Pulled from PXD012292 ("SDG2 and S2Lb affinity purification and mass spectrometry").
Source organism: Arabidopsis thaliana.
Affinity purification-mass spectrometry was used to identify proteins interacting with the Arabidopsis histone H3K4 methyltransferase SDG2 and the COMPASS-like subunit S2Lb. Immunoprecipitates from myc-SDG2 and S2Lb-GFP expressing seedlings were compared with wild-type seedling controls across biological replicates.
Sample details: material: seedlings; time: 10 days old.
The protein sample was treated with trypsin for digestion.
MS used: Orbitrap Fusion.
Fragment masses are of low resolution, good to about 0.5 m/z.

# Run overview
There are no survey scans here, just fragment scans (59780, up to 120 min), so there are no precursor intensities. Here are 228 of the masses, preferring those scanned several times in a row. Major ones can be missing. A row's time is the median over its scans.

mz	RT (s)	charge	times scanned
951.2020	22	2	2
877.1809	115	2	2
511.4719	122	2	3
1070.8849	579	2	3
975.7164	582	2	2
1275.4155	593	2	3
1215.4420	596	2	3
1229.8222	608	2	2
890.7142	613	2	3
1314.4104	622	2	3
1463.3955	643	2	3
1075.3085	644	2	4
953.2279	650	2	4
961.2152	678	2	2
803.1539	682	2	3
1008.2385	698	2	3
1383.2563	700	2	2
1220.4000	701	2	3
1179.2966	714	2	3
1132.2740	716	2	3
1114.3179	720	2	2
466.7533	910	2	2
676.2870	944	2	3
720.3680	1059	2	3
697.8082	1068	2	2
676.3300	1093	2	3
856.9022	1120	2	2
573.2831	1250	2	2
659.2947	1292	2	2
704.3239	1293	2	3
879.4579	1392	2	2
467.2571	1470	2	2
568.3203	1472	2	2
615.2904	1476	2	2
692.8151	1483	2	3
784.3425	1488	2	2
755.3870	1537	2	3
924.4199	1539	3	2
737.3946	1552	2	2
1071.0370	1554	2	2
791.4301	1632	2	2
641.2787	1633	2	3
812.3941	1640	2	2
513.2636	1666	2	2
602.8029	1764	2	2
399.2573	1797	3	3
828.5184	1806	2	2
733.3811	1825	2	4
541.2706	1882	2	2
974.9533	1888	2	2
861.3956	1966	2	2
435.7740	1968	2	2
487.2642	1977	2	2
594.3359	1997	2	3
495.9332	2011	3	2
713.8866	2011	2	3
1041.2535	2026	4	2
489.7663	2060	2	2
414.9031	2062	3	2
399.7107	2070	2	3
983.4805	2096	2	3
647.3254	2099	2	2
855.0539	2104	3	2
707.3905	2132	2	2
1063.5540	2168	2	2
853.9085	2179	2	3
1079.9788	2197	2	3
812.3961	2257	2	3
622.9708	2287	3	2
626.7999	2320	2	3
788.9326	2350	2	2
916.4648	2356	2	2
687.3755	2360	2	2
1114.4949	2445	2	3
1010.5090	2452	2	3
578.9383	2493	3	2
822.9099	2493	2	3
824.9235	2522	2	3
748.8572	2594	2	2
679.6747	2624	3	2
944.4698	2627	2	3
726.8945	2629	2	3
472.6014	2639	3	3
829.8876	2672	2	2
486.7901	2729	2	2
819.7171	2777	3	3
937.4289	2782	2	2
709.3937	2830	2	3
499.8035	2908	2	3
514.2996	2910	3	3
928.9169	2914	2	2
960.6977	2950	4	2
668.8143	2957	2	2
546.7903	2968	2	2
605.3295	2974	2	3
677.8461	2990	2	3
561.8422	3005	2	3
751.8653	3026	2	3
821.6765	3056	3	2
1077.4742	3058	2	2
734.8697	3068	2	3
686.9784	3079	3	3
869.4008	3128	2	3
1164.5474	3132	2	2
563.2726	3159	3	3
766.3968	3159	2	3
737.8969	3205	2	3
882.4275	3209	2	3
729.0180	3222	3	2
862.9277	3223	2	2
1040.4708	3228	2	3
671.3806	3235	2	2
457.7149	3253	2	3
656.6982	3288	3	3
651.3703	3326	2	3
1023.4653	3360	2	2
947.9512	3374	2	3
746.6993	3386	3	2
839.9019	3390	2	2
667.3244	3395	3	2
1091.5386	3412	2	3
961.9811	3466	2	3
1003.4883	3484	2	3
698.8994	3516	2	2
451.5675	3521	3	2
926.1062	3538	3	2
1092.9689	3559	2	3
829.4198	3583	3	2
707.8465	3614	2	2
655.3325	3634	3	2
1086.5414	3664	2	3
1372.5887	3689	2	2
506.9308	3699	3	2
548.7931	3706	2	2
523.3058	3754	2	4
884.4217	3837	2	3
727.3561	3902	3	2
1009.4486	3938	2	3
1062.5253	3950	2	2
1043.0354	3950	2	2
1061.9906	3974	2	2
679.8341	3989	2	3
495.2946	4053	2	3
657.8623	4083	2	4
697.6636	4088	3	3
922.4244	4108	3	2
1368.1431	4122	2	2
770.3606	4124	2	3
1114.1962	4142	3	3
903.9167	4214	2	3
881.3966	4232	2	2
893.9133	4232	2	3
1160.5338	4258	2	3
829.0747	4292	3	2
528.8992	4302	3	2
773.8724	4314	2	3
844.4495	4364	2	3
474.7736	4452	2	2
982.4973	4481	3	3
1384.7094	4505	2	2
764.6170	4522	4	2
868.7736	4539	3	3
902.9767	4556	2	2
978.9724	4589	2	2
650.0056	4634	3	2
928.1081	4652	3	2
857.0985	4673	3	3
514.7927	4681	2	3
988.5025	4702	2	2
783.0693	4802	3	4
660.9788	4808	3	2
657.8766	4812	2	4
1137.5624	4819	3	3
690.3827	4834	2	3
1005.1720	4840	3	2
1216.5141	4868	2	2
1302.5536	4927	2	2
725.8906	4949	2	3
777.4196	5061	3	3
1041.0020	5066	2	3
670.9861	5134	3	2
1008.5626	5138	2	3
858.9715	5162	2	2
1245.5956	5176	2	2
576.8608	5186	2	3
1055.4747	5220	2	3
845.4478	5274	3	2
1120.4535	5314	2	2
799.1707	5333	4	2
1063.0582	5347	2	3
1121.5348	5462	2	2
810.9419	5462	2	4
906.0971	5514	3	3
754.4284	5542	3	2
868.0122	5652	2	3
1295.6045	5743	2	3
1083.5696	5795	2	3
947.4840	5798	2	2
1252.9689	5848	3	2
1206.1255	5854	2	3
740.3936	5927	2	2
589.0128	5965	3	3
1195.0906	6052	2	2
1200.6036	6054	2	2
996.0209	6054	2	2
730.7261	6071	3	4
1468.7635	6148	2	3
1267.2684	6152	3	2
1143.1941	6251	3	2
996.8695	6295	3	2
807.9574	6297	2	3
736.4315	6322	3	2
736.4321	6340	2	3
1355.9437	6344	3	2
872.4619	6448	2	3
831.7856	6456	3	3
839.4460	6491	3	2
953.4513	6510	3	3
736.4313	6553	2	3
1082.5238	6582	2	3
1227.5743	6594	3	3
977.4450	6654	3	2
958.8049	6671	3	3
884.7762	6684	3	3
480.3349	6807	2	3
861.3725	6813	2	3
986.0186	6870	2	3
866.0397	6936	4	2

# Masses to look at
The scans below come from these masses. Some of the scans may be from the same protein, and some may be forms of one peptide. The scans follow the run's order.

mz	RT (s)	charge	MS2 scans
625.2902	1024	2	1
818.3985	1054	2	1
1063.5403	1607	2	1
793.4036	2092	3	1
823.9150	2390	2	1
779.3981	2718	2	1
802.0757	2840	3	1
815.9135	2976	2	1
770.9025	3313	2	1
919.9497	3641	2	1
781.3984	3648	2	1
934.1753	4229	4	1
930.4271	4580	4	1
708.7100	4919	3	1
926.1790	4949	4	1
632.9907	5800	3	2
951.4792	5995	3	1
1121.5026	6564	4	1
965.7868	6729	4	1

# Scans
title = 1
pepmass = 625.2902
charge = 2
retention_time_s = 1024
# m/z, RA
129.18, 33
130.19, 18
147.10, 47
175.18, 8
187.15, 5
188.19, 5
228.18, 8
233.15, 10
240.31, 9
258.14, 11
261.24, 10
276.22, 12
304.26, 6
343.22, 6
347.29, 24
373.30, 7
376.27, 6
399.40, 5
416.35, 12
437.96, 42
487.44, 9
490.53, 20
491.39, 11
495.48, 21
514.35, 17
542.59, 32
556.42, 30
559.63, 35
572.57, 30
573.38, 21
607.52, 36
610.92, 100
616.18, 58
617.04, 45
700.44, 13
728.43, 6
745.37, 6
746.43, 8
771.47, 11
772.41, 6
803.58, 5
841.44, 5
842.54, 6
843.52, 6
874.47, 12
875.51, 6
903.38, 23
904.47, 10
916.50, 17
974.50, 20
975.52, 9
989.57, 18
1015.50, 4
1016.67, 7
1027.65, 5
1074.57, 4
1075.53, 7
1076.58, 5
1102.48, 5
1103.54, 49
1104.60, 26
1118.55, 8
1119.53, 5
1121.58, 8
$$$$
Sequence: MEDERIEAEK 99%
Identified fragments:
- y1, 147.10
- y2, 276.22
- y3, 347.29
- y6, 745.37
- y6(2+), 373.30
- y7, 874.47
- y7(2+), 437.96
- y8, 989.57
- y8(2+), 495.48
- y9, 1118.55
- y9(2+), 559.63
- b2, 261.24
- b3, 376.27
- b7, 903.38
- b8, 974.50
- b9, 1103.54
- y1-18, 129.18
- y2-18, 258.14
- y6-17, 728.43
- a2, 233.15
- a6, 746.43
- a9, 1075.53
- precursor-18(2+), 616.18
- b7 13C, 904.47
- b8 13C, 975.52
- b9 13C, 1104.60
- y9 13C, 1119.53

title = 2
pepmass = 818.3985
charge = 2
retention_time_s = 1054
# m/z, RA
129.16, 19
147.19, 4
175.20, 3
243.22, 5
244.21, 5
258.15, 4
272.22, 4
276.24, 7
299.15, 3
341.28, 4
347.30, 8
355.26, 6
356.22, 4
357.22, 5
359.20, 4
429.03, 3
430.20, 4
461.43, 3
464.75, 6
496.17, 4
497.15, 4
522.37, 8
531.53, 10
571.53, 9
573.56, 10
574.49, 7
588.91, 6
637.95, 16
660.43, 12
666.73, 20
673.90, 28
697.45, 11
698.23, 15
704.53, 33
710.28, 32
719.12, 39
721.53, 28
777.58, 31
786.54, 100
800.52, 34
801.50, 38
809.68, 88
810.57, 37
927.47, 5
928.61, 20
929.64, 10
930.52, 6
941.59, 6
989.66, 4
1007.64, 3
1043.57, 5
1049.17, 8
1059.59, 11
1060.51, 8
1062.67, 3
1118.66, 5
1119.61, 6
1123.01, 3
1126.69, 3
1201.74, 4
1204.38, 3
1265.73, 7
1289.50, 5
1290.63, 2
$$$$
Compared with scan 1, the neutral mass is about 386.22 Da heavier. Shared peaks include scan 1's y1, y2, y3, y8 and y9. Moved by the same mass: scan 1's b7 to 1289.50 (b10 here).
Sequence: ELKM[+15.9949]EDERIEAEK 90%
Identified fragments:
- y1, 147.19
- y2, 276.24
- y3, 347.30
- y8, 989.66
- y9, 1118.66
- y10, 1265.73
- y11(2+), 697.45
- b2, 243.22
- b10, 1289.50
- y1-18, 129.16
- y2-18, 258.15
- precursor-18(2+), 809.68
- b10 13C, 1290.63

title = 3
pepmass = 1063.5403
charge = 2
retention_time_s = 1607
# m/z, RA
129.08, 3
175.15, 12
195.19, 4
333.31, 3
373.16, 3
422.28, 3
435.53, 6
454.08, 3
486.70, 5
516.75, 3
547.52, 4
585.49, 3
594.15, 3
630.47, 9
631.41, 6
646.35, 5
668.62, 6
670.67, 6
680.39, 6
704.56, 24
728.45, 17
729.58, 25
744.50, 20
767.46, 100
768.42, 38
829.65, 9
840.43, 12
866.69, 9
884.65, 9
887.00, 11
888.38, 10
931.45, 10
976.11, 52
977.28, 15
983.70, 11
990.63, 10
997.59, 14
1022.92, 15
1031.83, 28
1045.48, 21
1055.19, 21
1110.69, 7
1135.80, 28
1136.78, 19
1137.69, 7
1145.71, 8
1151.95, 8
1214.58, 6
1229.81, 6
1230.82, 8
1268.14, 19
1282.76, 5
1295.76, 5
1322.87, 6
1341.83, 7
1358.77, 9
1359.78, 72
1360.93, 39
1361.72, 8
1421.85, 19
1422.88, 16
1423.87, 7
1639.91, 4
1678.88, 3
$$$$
Sequence: unassigned

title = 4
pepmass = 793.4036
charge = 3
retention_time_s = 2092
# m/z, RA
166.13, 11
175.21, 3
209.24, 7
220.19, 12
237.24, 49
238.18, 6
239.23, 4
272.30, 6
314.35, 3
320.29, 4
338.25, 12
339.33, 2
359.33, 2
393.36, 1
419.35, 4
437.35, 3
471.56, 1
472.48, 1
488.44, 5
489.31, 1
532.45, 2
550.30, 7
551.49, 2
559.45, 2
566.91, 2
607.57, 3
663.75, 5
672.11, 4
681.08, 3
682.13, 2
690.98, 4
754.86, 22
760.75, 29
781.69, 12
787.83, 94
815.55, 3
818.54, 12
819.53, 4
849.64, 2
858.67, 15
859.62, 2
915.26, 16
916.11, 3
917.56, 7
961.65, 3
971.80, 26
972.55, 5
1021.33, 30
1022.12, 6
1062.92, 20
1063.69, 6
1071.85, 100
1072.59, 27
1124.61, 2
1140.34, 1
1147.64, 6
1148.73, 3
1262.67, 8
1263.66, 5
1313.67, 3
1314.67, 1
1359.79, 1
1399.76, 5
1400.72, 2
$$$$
Sequence: VHTVLISTQHDETVTNDEIAR 99%
Identified fragments:
- y1, 175.21
- y3, 359.33
- y4, 488.44
- y7, 818.54
- y8, 917.56
- y10, 1147.64
- y11, 1262.67
- y12, 1399.76
- y15(2+), 858.67
- y16(2+), 915.26
- y17(2+), 971.80
- y18(2+), 1021.33
- y19(2+), 1071.85
- y20(3+), 760.75
- b2, 237.24
- b3, 338.25
- b4, 437.35
- b2-17, 220.19
- b3-18, 320.29
- b4-18, 419.35
- b9-18, 961.65
- b11-18(2+), 607.57
- b12-18(2+), 672.11
- a2, 209.24
- y19-18(2+) or y19-17(2+), 1062.92
- precursor-18(3+), 787.83
- y4 13C, 489.31
- y7 13C, 819.53
- y10 13C, 1148.73
- y11 13C, 1263.66
- y12 13C, 1400.72

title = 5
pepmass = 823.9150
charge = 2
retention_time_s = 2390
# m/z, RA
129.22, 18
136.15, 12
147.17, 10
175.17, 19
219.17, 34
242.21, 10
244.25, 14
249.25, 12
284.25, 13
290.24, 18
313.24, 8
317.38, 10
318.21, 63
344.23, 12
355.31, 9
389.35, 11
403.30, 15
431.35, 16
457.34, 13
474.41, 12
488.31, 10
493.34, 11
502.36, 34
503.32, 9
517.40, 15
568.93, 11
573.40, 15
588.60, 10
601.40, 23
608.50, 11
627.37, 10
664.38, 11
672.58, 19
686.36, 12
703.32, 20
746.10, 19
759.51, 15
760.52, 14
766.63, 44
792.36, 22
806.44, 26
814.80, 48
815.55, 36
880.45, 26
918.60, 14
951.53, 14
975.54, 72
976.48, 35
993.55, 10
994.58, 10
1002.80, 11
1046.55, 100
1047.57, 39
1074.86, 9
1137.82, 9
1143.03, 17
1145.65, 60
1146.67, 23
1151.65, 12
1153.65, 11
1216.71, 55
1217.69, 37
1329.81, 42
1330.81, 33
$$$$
Sequence: M[+15.9949]AVLAVAGDQSAAEAAR 99%
Identified fragments:
- y1, 175.17
- y3, 317.38
- y5, 517.40
- y9, 918.60
- y10, 975.54
- y10(2+), 488.31
- y11, 1046.55
- y12, 1145.65
- y13, 1216.71
- y14, 1329.81
- b2, 219.17
- b3, 318.21
- b4, 431.35
- b5, 502.36
- b6, 601.40
- b7, 672.58
- a3, 290.24
- a4, 403.30
- a5, 474.41
- a6 or y12(2+), 573.40
- precursor-18(2+), 814.80
- b5 13C, 503.32
- y10 13C, 976.48
- y11 13C, 1047.57
- y12 13C, 1146.67
- y13 13C, 1217.69

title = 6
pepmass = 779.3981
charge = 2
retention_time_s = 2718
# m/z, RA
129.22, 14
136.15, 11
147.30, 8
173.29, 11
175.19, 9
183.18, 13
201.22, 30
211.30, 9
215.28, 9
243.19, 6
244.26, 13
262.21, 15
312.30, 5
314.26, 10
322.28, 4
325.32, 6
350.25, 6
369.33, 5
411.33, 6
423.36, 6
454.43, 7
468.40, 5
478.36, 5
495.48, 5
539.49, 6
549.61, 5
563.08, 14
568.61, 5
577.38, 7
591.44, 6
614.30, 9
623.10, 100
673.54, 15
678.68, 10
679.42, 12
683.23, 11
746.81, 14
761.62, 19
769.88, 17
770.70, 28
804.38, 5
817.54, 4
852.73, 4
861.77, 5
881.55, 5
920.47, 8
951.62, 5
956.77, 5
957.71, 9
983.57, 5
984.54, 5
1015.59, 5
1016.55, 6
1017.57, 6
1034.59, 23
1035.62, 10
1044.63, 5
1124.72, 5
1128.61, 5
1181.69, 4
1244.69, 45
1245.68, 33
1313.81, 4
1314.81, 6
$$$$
Sequence: SLIPINENTQADSR 99%
Identified fragments:
- y1, 175.19
- y2, 262.21
- y8, 920.47
- y9, 1034.59
- y11, 1244.69
- y11(2+), 623.10
- y12(2+), 679.42
- b2, 201.22
- b3, 314.26
- b4, 411.33
- b8, 881.55
- b11, 1181.69
- y2-18, 244.26
- y9-18, 1016.55
- b2-18, 183.18
- a2, 173.29
- precursor-18(2+), 770.70
- y9 13C, 1035.62
- y11 13C, 1245.68

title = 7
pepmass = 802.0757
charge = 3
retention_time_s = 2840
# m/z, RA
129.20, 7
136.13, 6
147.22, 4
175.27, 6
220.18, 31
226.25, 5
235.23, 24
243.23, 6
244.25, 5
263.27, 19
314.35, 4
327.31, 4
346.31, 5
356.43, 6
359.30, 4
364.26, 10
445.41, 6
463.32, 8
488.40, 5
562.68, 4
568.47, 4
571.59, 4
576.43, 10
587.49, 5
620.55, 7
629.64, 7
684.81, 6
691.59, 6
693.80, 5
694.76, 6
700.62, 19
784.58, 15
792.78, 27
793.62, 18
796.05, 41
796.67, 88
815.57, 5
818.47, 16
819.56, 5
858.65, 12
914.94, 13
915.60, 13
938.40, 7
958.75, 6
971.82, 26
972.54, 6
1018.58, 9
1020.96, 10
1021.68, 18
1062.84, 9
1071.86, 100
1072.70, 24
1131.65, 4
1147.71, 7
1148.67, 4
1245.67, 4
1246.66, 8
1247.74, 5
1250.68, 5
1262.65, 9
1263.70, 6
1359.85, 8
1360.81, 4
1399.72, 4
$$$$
Compared with scan 4, this peptide measures about 26.02 Da heavier. Shared peaks include that scan's y10, y11, y12, y15(2+), y16(2+), y17(2+), y18(2+) and y19(2+). Moved by the same mass: that scan's b2 to 263.27, b3 to 364.26, b4 to 463.32.
Sequence: [+26.0157]-VHTVLISTQHDETVTNDEIAR 70%
Identified fragments:
- y1, 175.27
- y3, 359.30
- y4, 488.40
- y7, 818.47
- y9, 1018.58
- y10, 1147.71
- y11, 1262.65
- y12, 1399.72
- y12(2+), 700.62
- y15(2+), 858.65
- y16(2+), 914.94
- y17(2+), 971.82
- y18(2+), 1020.96
- y19(2+), 1071.86
- b2, 263.27
- b3, 364.26
- b4, 463.32
- b5, 576.43
- b11(2+), 629.64
- y19-18(2+), 1062.84
- b3-18, 346.31
- a2, 235.23
- precursor-18(3+), 796.05
- y7 13C, 819.56
- y10 13C, 1148.67
- y11 13C, 1263.70

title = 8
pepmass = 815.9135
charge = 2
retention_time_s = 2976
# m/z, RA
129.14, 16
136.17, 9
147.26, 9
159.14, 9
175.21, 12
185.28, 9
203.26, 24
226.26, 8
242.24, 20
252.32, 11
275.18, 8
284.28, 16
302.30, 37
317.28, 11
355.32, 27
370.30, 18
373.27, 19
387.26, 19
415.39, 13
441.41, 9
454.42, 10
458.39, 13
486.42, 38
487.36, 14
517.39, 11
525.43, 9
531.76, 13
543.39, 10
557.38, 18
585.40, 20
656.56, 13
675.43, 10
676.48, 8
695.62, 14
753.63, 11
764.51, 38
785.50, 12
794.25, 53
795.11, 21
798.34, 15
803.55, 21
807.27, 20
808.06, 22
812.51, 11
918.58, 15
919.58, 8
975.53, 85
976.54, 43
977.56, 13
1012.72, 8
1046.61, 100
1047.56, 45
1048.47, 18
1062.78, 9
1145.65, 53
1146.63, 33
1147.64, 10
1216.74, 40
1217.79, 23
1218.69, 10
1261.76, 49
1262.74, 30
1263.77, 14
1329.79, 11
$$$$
Compared with scan 5, this peptide measures about 16.00 Da lighter. Recurring here: that scan's y3, y5, y9, y10, y11, y12, y13 and y14. Shifted by that mass: that scan's b2 to 203.26, b3 to 302.30, b4 to 415.39, b5 to 486.42, b6 to 585.40.
Sequence: MAVLAVAGDQSAAEAAR 99%
Identified fragments:
- y3, 317.28
- y5, 517.39
- y7, 675.43
- y8, 803.55
- y9, 918.58
- y10, 975.53
- y11, 1046.61
- y12, 1145.65
- y13, 1216.74
- y14, 1329.79
- b2, 203.26
- b3, 302.30
- b4, 415.39
- b5, 486.42
- b6, 585.40
- b7, 656.56
- y8-18, 785.50
- b2-18, 185.28
- b3-18, 284.28
- a5, 458.39
- a6, 557.38
- y1 or a2, 175.21
- precursor-18(2+), 807.27
- b5 13C, 487.36
- y9 13C, 919.58
- y10 13C, 976.54
- y11 13C, 1047.56
- y12 13C, 1146.63
- y13 13C, 1217.79

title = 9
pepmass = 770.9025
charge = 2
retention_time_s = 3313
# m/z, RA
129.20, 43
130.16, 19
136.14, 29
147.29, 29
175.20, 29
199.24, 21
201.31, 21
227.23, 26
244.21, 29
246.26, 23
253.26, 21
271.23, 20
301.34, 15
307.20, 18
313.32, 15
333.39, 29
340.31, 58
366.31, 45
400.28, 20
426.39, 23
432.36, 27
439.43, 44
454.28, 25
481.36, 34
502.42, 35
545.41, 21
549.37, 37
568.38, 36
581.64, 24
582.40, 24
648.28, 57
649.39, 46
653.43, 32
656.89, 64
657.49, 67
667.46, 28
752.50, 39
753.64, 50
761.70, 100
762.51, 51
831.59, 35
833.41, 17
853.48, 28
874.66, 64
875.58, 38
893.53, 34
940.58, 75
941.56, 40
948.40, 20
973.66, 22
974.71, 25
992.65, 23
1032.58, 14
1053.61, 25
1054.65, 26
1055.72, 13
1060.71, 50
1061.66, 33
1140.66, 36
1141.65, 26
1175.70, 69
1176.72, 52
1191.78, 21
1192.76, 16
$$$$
Sequence: DLHDSVLLVSSEAR 99%
Identified fragments:
- y1, 175.20
- y2, 246.26
- y5, 549.37
- y6, 648.28
- y8, 874.66
- y9, 973.66
- y10, 1060.71
- y11, 1175.70
- y12(2+), 656.89
- b3, 366.31
- b4, 481.36
- b5, 568.38
- b6, 667.46
- b8, 893.53
- b9, 992.65
- b9-18, 974.71
- a2, 201.31
- y8 13C, 875.58
- y10 13C, 1061.66
- y11 13C, 1176.72

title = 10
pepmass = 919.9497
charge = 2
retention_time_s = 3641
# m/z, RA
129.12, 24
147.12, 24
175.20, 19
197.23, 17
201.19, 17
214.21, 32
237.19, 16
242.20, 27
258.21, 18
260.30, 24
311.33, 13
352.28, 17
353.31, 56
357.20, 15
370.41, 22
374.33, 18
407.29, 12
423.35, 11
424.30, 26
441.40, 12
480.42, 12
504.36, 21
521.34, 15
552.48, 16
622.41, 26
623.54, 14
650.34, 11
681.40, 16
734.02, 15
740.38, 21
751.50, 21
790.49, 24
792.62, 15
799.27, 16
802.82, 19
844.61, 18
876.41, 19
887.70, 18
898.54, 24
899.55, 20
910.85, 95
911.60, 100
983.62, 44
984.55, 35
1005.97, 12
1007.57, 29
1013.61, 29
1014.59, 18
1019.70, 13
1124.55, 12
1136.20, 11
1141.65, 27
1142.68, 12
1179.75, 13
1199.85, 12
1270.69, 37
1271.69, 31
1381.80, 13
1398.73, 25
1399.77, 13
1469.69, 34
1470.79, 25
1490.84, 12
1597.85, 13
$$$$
Sequence: QIQAQEQDFETFNLK 99%
Identified fragments:
- y1, 147.12
- y2, 260.30
- y3, 374.33
- y4, 521.34
- y5, 622.41
- y6, 751.50
- y7, 898.54
- y8, 1013.61
- y9, 1141.65
- y10, 1270.69
- y11, 1398.73
- y12, 1469.69
- y13, 1597.85
- b2, 242.20
- b3, 370.41
- b4, 441.40
- y1-18, 129.12
- y3-17, 357.20
- y4-17, 504.36
- b3-18, 352.28
- b3-17, 353.31
- b4-18, 423.35
- b4-17, 424.30
- b5-17, 552.48
- b6-17, 681.40
- a2, 214.21
- precursor-18(2+), 910.85
- y5 13C, 623.54
- y8 13C, 1014.59
- y9 13C, 1142.68
- y10 13C, 1271.69
- y11 13C, 1399.77
- y12 13C, 1470.79

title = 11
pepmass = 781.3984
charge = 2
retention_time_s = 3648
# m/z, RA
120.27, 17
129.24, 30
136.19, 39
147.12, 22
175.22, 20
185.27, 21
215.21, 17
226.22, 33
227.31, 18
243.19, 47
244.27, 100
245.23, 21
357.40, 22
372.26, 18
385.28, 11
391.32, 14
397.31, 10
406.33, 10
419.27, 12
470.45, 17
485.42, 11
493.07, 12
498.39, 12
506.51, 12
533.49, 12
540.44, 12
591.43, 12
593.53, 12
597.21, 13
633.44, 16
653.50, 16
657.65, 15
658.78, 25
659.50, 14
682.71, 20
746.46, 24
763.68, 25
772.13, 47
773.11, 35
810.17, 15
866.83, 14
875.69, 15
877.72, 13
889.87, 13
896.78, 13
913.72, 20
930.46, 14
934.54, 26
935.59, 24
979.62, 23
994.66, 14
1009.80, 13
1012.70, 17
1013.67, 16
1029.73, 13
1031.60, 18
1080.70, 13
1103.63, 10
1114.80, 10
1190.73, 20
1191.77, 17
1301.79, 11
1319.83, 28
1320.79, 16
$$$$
Sequence: NQESNNLEYLIPK 99%
Identified fragments:
- y1, 147.12
- y2, 244.27
- y3, 357.40
- y4, 470.45
- y5, 633.44
- y7, 875.69
- y9, 1103.63
- y10, 1190.73
- y11, 1319.83
- b2, 243.19
- b3, 372.26
- y1-18, 129.24
- a2, 215.21
- y2-18 or b2-17, 226.22
- y11-18 or b11-17, 1301.79
- precursor-18(2+), 772.13
- Y immonium, 136.19
- y10 13C, 1191.77
- y11 13C, 1320.79

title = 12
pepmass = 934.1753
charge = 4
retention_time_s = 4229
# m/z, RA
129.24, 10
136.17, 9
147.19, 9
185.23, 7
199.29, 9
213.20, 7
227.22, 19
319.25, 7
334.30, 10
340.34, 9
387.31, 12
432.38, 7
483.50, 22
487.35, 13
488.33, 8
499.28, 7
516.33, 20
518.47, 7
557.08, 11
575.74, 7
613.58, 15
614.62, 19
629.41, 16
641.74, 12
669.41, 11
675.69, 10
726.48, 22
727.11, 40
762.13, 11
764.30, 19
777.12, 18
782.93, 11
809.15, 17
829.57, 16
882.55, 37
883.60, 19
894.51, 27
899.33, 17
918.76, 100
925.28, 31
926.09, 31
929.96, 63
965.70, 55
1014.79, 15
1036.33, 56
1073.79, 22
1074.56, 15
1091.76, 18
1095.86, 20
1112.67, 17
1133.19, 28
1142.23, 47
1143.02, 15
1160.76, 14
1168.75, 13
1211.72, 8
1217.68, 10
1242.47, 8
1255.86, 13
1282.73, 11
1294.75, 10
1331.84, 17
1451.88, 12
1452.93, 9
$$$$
Sequence: C[+57.0215]PEEIGAGDQGHM[+15.9949]FGYATDETPELM[+15.9949]PLSHVLATK 99%
Identified fragments:
- y1, 147.19
- y3, 319.25
- y4, 432.38
- y9, 965.70
- y9(2+), 483.50
- y10, 1112.67
- y10(2+), 557.08
- y11(2+), 613.58
- y13, 1451.88
- y13(2+), 726.48
- y14(2+), 777.12
- y16(2+), 899.33
- y21(2+), 1168.75
- y22(2+), 1242.47
- y30(3+), 1073.79
- b3, 387.31
- b4, 516.33
- b5, 629.41
- b17(2+), 918.76
- b20(2+), 1091.76
- b21(2+), 1142.23
- y1-18, 129.24
- b4-17, 499.28
- b21-18(2+), 1133.19
- precursor-18(4+), 929.96
- Y immonium, 136.17
- y13 13C, 1452.93

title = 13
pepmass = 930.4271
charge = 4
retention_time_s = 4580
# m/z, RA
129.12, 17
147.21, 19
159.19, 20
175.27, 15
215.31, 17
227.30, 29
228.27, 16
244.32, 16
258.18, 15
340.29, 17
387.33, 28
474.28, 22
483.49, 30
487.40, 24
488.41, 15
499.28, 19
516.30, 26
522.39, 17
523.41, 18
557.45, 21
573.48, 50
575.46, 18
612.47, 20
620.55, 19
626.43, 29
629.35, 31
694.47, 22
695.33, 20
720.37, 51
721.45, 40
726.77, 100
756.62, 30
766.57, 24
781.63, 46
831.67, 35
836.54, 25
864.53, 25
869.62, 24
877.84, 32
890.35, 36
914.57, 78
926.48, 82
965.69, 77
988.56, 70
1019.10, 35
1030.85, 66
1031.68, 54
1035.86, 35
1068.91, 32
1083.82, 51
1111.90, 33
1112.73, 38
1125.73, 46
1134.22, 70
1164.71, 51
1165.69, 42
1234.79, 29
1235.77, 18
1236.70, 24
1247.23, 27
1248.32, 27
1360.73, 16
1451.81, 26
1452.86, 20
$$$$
Sequence: C[+57.0215]PEEIGAGDQGHMFGYATDETPELM[+15.9949]PLSHVLATK isolated at M+1 85%
Identified fragments:
- y1, 147.21
- y9, 965.69
- y9(2+), 483.49
- y10, 1112.73
- y13, 1451.81
- y13(2+), 726.77
- y29(3+), 1030.85
- b2, 258.18
- b3, 387.33
- b4, 516.30
- b5, 629.35
- b12(2+), 626.43
- b19(2+), 1019.10
- b20(2+), 1083.82
- b21(2+), 1134.22
- b23(2+), 1247.23
- y1-18, 129.12

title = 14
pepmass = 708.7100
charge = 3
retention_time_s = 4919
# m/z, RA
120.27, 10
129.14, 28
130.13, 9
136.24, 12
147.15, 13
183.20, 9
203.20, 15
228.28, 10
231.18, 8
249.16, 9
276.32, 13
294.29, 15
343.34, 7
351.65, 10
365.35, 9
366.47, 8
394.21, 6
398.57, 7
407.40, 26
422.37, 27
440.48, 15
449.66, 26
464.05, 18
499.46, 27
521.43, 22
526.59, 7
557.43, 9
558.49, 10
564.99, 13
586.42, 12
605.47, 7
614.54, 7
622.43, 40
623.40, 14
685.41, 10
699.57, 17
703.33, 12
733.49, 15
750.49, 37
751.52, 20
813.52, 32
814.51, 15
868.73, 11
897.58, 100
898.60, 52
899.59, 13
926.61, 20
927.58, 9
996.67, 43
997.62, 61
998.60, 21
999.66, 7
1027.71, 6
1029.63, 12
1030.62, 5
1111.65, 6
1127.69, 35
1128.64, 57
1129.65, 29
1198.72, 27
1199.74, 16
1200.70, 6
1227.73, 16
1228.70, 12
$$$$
Sequence: VKEEAQQLAMVFQTVGAFK 99%
Identified fragments:
- y1, 147.15
- y2, 294.29
- y3, 365.35
- y3(2+), 183.20
- y4, 422.37
- y5, 521.43
- y6, 622.43
- y7, 750.49
- y8, 897.58
- y9, 996.67
- y10, 1127.69
- y11, 1198.72
- b2, 228.28
- b5, 557.43
- b6, 685.41
- b6(2+), 343.34
- b7, 813.52
- b7(2+), 407.40
- b8, 926.61
- b8(2+), 464.05
- b9, 997.62
- b10, 1128.64
- b11, 1227.73
- b11(2+), 614.54
- y1-18, 129.14
- y2-18, 276.32
- y7-17, 733.49
- b10-17, 1111.65
- F immonium, 120.27
- y6 13C, 623.40
- y7 13C, 751.52
- b7 13C, 814.51
- y8 13C, 898.60
- b8 13C, 927.58
- b9 13C, 998.60
- b10 13C, 1129.65
- y11 13C, 1199.74
- b11 13C, 1228.70

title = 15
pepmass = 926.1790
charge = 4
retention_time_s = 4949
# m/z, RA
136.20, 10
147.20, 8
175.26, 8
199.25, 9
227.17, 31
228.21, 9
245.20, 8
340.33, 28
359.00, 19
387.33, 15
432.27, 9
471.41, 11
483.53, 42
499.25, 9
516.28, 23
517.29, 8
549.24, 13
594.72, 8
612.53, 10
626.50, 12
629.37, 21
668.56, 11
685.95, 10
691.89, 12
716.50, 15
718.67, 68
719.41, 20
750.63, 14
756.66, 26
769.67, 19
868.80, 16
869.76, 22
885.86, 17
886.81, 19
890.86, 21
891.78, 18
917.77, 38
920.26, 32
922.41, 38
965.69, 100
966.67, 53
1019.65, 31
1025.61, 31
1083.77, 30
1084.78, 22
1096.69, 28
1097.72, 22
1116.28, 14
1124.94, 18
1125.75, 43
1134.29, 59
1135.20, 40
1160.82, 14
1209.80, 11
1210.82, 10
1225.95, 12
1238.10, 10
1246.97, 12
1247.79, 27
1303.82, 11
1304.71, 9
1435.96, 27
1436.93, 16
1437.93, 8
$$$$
Compared with scan 12, this peptide measures about 31.99 Da lighter. Shared peaks include that scan's b3, b4, b5, y1, y4, y9 and y9(2+).
Sequence: C[+57.0215]PEEIGAGDQGHMFGYATDETPELMPLSHVLATK 90%
Identified fragments:
- y1, 147.20
- y4, 432.27
- y6, 668.56
- y9, 965.69
- y9(2+), 483.53
- y10, 1096.69
- y11, 1209.80
- y13, 1435.96
- y13(2+), 718.67
- y21(2+), 1160.82
- y29(3+), 1025.61
- b3, 387.33
- b4, 516.28
- b5, 629.37
- b12(2+), 626.50
- b13(2+), 691.89
- b20(2+), 1083.77
- b21(2+), 1134.29
- b23(2+), 1246.97
- b24(2+), 1303.82
- b23-18(2+), 1238.10
- Y immonium, 136.20
- b4 13C, 517.29
- y9 13C, 966.67
- y10 13C, 1097.72
- y13 13C, 1436.93

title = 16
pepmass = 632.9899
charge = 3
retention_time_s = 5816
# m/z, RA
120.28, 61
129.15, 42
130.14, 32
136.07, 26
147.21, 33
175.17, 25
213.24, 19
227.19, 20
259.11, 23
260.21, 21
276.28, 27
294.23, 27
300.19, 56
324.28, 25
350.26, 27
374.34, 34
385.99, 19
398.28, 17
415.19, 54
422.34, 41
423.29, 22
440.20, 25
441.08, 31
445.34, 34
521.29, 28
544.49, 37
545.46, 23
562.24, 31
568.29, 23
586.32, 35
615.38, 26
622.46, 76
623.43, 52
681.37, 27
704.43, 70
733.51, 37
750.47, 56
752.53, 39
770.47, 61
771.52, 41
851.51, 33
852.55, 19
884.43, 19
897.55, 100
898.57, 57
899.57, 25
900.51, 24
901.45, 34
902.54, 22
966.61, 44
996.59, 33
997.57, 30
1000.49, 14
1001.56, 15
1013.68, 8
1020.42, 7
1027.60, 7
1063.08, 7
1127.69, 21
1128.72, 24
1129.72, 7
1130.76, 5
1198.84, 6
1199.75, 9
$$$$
Compared with scan 14, this peptide measures about 227.16 Da lighter. Shared peaks include that scan's y4, y5, y6, y7, y8, y9, y10 and y11. Moved by the same mass, divided by the ion's charge: that scan's b7 to 586.32 (b5 here), b8(2+) to 350.26 (b6(2+) here), b9 to 770.47 (b7 here), b10 to 901.45 (b8 here), b11 to 1000.49 (b9 here).
Sequence: EEAQQLAMVFQTVGAFK 99%
Identified fragments:
- y1, 147.21
- y2, 294.23
- y4, 422.34
- y5, 521.29
- y6, 622.46
- y7, 750.47
- y8, 897.55
- y9, 996.59
- y10, 1127.69
- y11, 1198.84
- b2, 259.11
- b5, 586.32
- b6(2+), 350.26
- b7, 770.47
- b7(2+), 385.99
- b8, 901.45
- b9, 1000.49
- y1-18, 129.15
- y2-18, 276.28
- b4-18, 440.20
- b5-18, 568.29
- b6-18, 681.37
- y16(2+) or b8-17, 884.43
- F immonium, 120.28
- y8 13C, 898.57
- b8 13C, 902.54

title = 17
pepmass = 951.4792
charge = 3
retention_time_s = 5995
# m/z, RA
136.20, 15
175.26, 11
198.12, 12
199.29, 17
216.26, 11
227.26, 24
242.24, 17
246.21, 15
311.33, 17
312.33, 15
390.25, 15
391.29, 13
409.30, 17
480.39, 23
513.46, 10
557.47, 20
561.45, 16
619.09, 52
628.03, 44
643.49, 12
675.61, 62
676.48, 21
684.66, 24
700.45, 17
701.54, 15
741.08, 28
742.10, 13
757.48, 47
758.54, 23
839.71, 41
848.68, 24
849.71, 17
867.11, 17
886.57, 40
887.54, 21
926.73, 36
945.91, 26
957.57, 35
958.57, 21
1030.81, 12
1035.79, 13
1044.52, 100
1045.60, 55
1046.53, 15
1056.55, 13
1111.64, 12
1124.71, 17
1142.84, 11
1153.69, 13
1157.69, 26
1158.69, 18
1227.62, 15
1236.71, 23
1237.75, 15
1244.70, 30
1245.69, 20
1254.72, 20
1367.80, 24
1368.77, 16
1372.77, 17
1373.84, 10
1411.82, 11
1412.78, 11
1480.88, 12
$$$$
Sequence: LPTPTLDAESQTLLQSISAEGGYAYAR 99%
Identified fragments:
- y1, 175.26
- y2, 246.21
- y3, 409.30
- y4, 480.39
- y5, 643.49
- y6, 700.45
- y7, 757.48
- y8, 886.57
- y9, 957.57
- y10, 1044.52
- y11, 1157.69
- y12, 1244.70
- y13, 1372.77
- b11, 1153.69
- b12, 1254.72
- b12(2+), 628.03
- b13, 1367.80
- b13(2+), 684.66
- b14, 1480.88
- b14(2+), 741.08
- b16(2+), 848.68
- y12-17, 1227.62
- b12-18, 1236.71
- b13-18(2+), 675.61
- b16-18(2+), 839.71
- precursor-18(3+), 945.91
- Y immonium, 136.20
- y7 13C, 758.54
- y8 13C, 887.54
- y9 13C, 958.57
- y10 13C, 1045.60
- y11 13C, 1158.69
- b12-18 13C, 1237.75
- y12 13C, 1245.69
- b13 13C, 1368.77
- y13 13C, 1373.84

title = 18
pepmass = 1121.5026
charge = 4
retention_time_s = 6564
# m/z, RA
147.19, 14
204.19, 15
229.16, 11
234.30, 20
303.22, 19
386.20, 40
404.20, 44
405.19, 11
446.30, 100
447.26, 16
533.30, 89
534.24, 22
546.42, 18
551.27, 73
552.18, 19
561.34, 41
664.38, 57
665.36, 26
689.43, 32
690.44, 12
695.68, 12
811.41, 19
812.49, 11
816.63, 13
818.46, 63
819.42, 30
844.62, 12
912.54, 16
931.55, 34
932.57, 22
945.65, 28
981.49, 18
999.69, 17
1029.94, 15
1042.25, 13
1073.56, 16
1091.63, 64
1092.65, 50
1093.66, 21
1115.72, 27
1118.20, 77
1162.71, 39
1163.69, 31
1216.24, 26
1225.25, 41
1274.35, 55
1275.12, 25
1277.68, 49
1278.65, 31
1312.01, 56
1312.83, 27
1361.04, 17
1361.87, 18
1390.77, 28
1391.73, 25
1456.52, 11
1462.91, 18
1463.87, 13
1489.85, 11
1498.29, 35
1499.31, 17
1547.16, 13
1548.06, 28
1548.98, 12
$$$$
Sequence: [+42.0106]-METFLFTSESVNEGHPDKLC[+57.0215]DQISDAVLDAC[+57.0215]LEQDPDSK 99%
Identified fragments:
- y1, 147.19
- y2, 234.30
- y4, 446.30
- y5, 561.34
- y6, 689.43
- y7, 818.46
- y8, 931.55
- y9, 1091.63
- y9(2+), 546.42
- y10, 1162.71
- y11, 1277.68
- y12, 1390.77
- y13, 1489.85
- y33(3+), 1225.25
- y34(3+), 1274.35
- y35(3+), 1312.01
- b2, 303.22
- b3, 404.20
- b4, 551.27
- b5, 664.38
- b6, 811.41
- b7, 912.54
- b8, 999.69
- b27(2+), 1547.16
- y9-18, 1073.56
- b3-18, 386.20
- b4-18, 533.30
- b8-18, 981.49
- y36(3+) or b23(2+), 1361.04
- b3 13C, 405.19
- y4 13C, 447.26
- b4-18 13C, 534.24
- b4 13C, 552.18
- b5 13C, 665.36
- y6 13C, 690.44
- b6 13C, 812.49
- y7 13C, 819.42
- y8 13C, 932.57
- y9 13C, 1092.65
- y10 13C, 1163.69
- y11 13C, 1278.65
- y12 13C, 1391.73

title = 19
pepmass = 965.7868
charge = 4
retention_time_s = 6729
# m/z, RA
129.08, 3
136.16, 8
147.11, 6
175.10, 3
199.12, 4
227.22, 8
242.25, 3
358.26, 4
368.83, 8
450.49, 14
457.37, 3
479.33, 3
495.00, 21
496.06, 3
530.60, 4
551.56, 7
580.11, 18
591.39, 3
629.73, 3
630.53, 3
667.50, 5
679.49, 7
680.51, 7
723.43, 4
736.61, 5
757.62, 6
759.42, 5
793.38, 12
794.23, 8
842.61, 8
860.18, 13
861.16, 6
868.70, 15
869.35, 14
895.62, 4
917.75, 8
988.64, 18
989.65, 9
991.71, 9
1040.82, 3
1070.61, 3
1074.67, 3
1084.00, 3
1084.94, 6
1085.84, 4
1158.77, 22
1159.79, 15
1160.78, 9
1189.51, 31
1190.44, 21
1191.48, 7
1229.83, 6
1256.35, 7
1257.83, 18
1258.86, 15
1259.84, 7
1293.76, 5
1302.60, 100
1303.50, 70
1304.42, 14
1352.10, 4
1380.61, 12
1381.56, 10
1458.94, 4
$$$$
Sequence: RALVQVSYAIGVPEPLSVFVDTYETGLIPDKEILK 90%
Identified fragments:
- y1, 147.11
- y7, 842.61
- y18(2+), 1040.82
- y21(2+), 1189.51
- y21(3+), 793.38
- y23(2+), 1302.60
- y24(2+), 1352.10
- y25(2+), 1380.61
- b6, 667.50
- b9, 988.64
- b9(2+), 495.00
- b11, 1158.77
- b11(2+), 580.11
- b12, 1257.83
- y2-18, 242.25
- b7-18, 736.61
- b8-18(2+), 450.49
- Y immonium, 136.16
- b9 13C, 989.65
- b11 13C, 1159.79
- b12 13C, 1258.86

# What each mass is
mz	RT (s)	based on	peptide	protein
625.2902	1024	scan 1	MEDERIEAEK	RPL9
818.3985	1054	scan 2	ELKM[+15.9949]EDERIEAEK	RPL9
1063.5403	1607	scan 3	no label	-
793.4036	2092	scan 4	VHTVLISTQHDETVTNDEIAR	SAM1 (or a close relative)
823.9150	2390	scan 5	M[+15.9949]AVLAVAGDQSAAEAAR	JMJ30
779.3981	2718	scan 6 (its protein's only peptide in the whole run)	SLIPINENTQADSR	MSJ1.26 (rests on one peptide)
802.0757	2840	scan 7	[+26.0157]-VHTVLISTQHDETVTNDEIAR (uncertain)	SAM1 (or a close relative), if the peptide is right
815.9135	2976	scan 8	MAVLAVAGDQSAAEAAR	JMJ30
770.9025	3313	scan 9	DLHDSVLLVSSEAR	JMJ30
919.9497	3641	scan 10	QIQAQEQDFETFNLK	Ser-Thr protein kinase-like protein (Q9LSH3)
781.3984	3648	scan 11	NQESNNLEYLIPK	Ser-Thr protein kinase-like protein (Q9LSH3)
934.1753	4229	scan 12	C[+57.0215]PEEIGAGDQGHM[+15.9949]FGYATDETPELM[+15.9949]PLSHVLATK	SAM1
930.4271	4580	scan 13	C[+57.0215]PEEIGAGDQGHMFGYATDETPELM[+15.9949]PLSHVLATK isolated at M+1	SAM1
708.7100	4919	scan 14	VKEEAQQLAMVFQTVGAFK	RPL9
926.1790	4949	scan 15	C[+57.0215]PEEIGAGDQGHMFGYATDETPELMPLSHVLATK	SAM1
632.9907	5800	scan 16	EEAQQLAMVFQTVGAFK	RPL9
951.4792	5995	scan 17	LPTPTLDAESQTLLQSISAEGGYAYAR	JMJ30
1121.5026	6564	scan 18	[+42.0106]-METFLFTSESVNEGHPDKLC[+57.0215]DQISDAVLDAC[+57.0215]LEQDPDSK	SAM1 (or a close relative)
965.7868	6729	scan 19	RALVQVSYAIGVPEPLSVFVDTYETGLIPDKEILK	SAM1

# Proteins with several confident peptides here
- Scans 1, 2, 14 and 16: 4 peptides of Large ribosomal subunit protein bL9c (RPL9, P25864). These scans cover residues 95-107 and 110-128 of its 197 residues.
- Scans 4, 12, 13, 15, 18 and 19: 4 peptides of S-adenosylmethionine synthase 1 (SAM1, P23686). These scans cover residues 1-39, 114-147, 188-208 and 301-335 of its 393 residues. 2 of the peptides could also come from a close relative. Scan 7 may belong here too.
- Scans 5, 8, 9 and 17: 3 peptides of Lysine-specific demethylase JMJ30 (JMJ30, Q8RWR1). These scans cover residues 17-60 and 121-134 of its 429 residues.
- Scans 10 and 11: 2 peptides of Ser-Thr protein kinase-like protein (Q9LSH3). These scans cover residues 913-927 and 1203-1215 of its 1266 residues.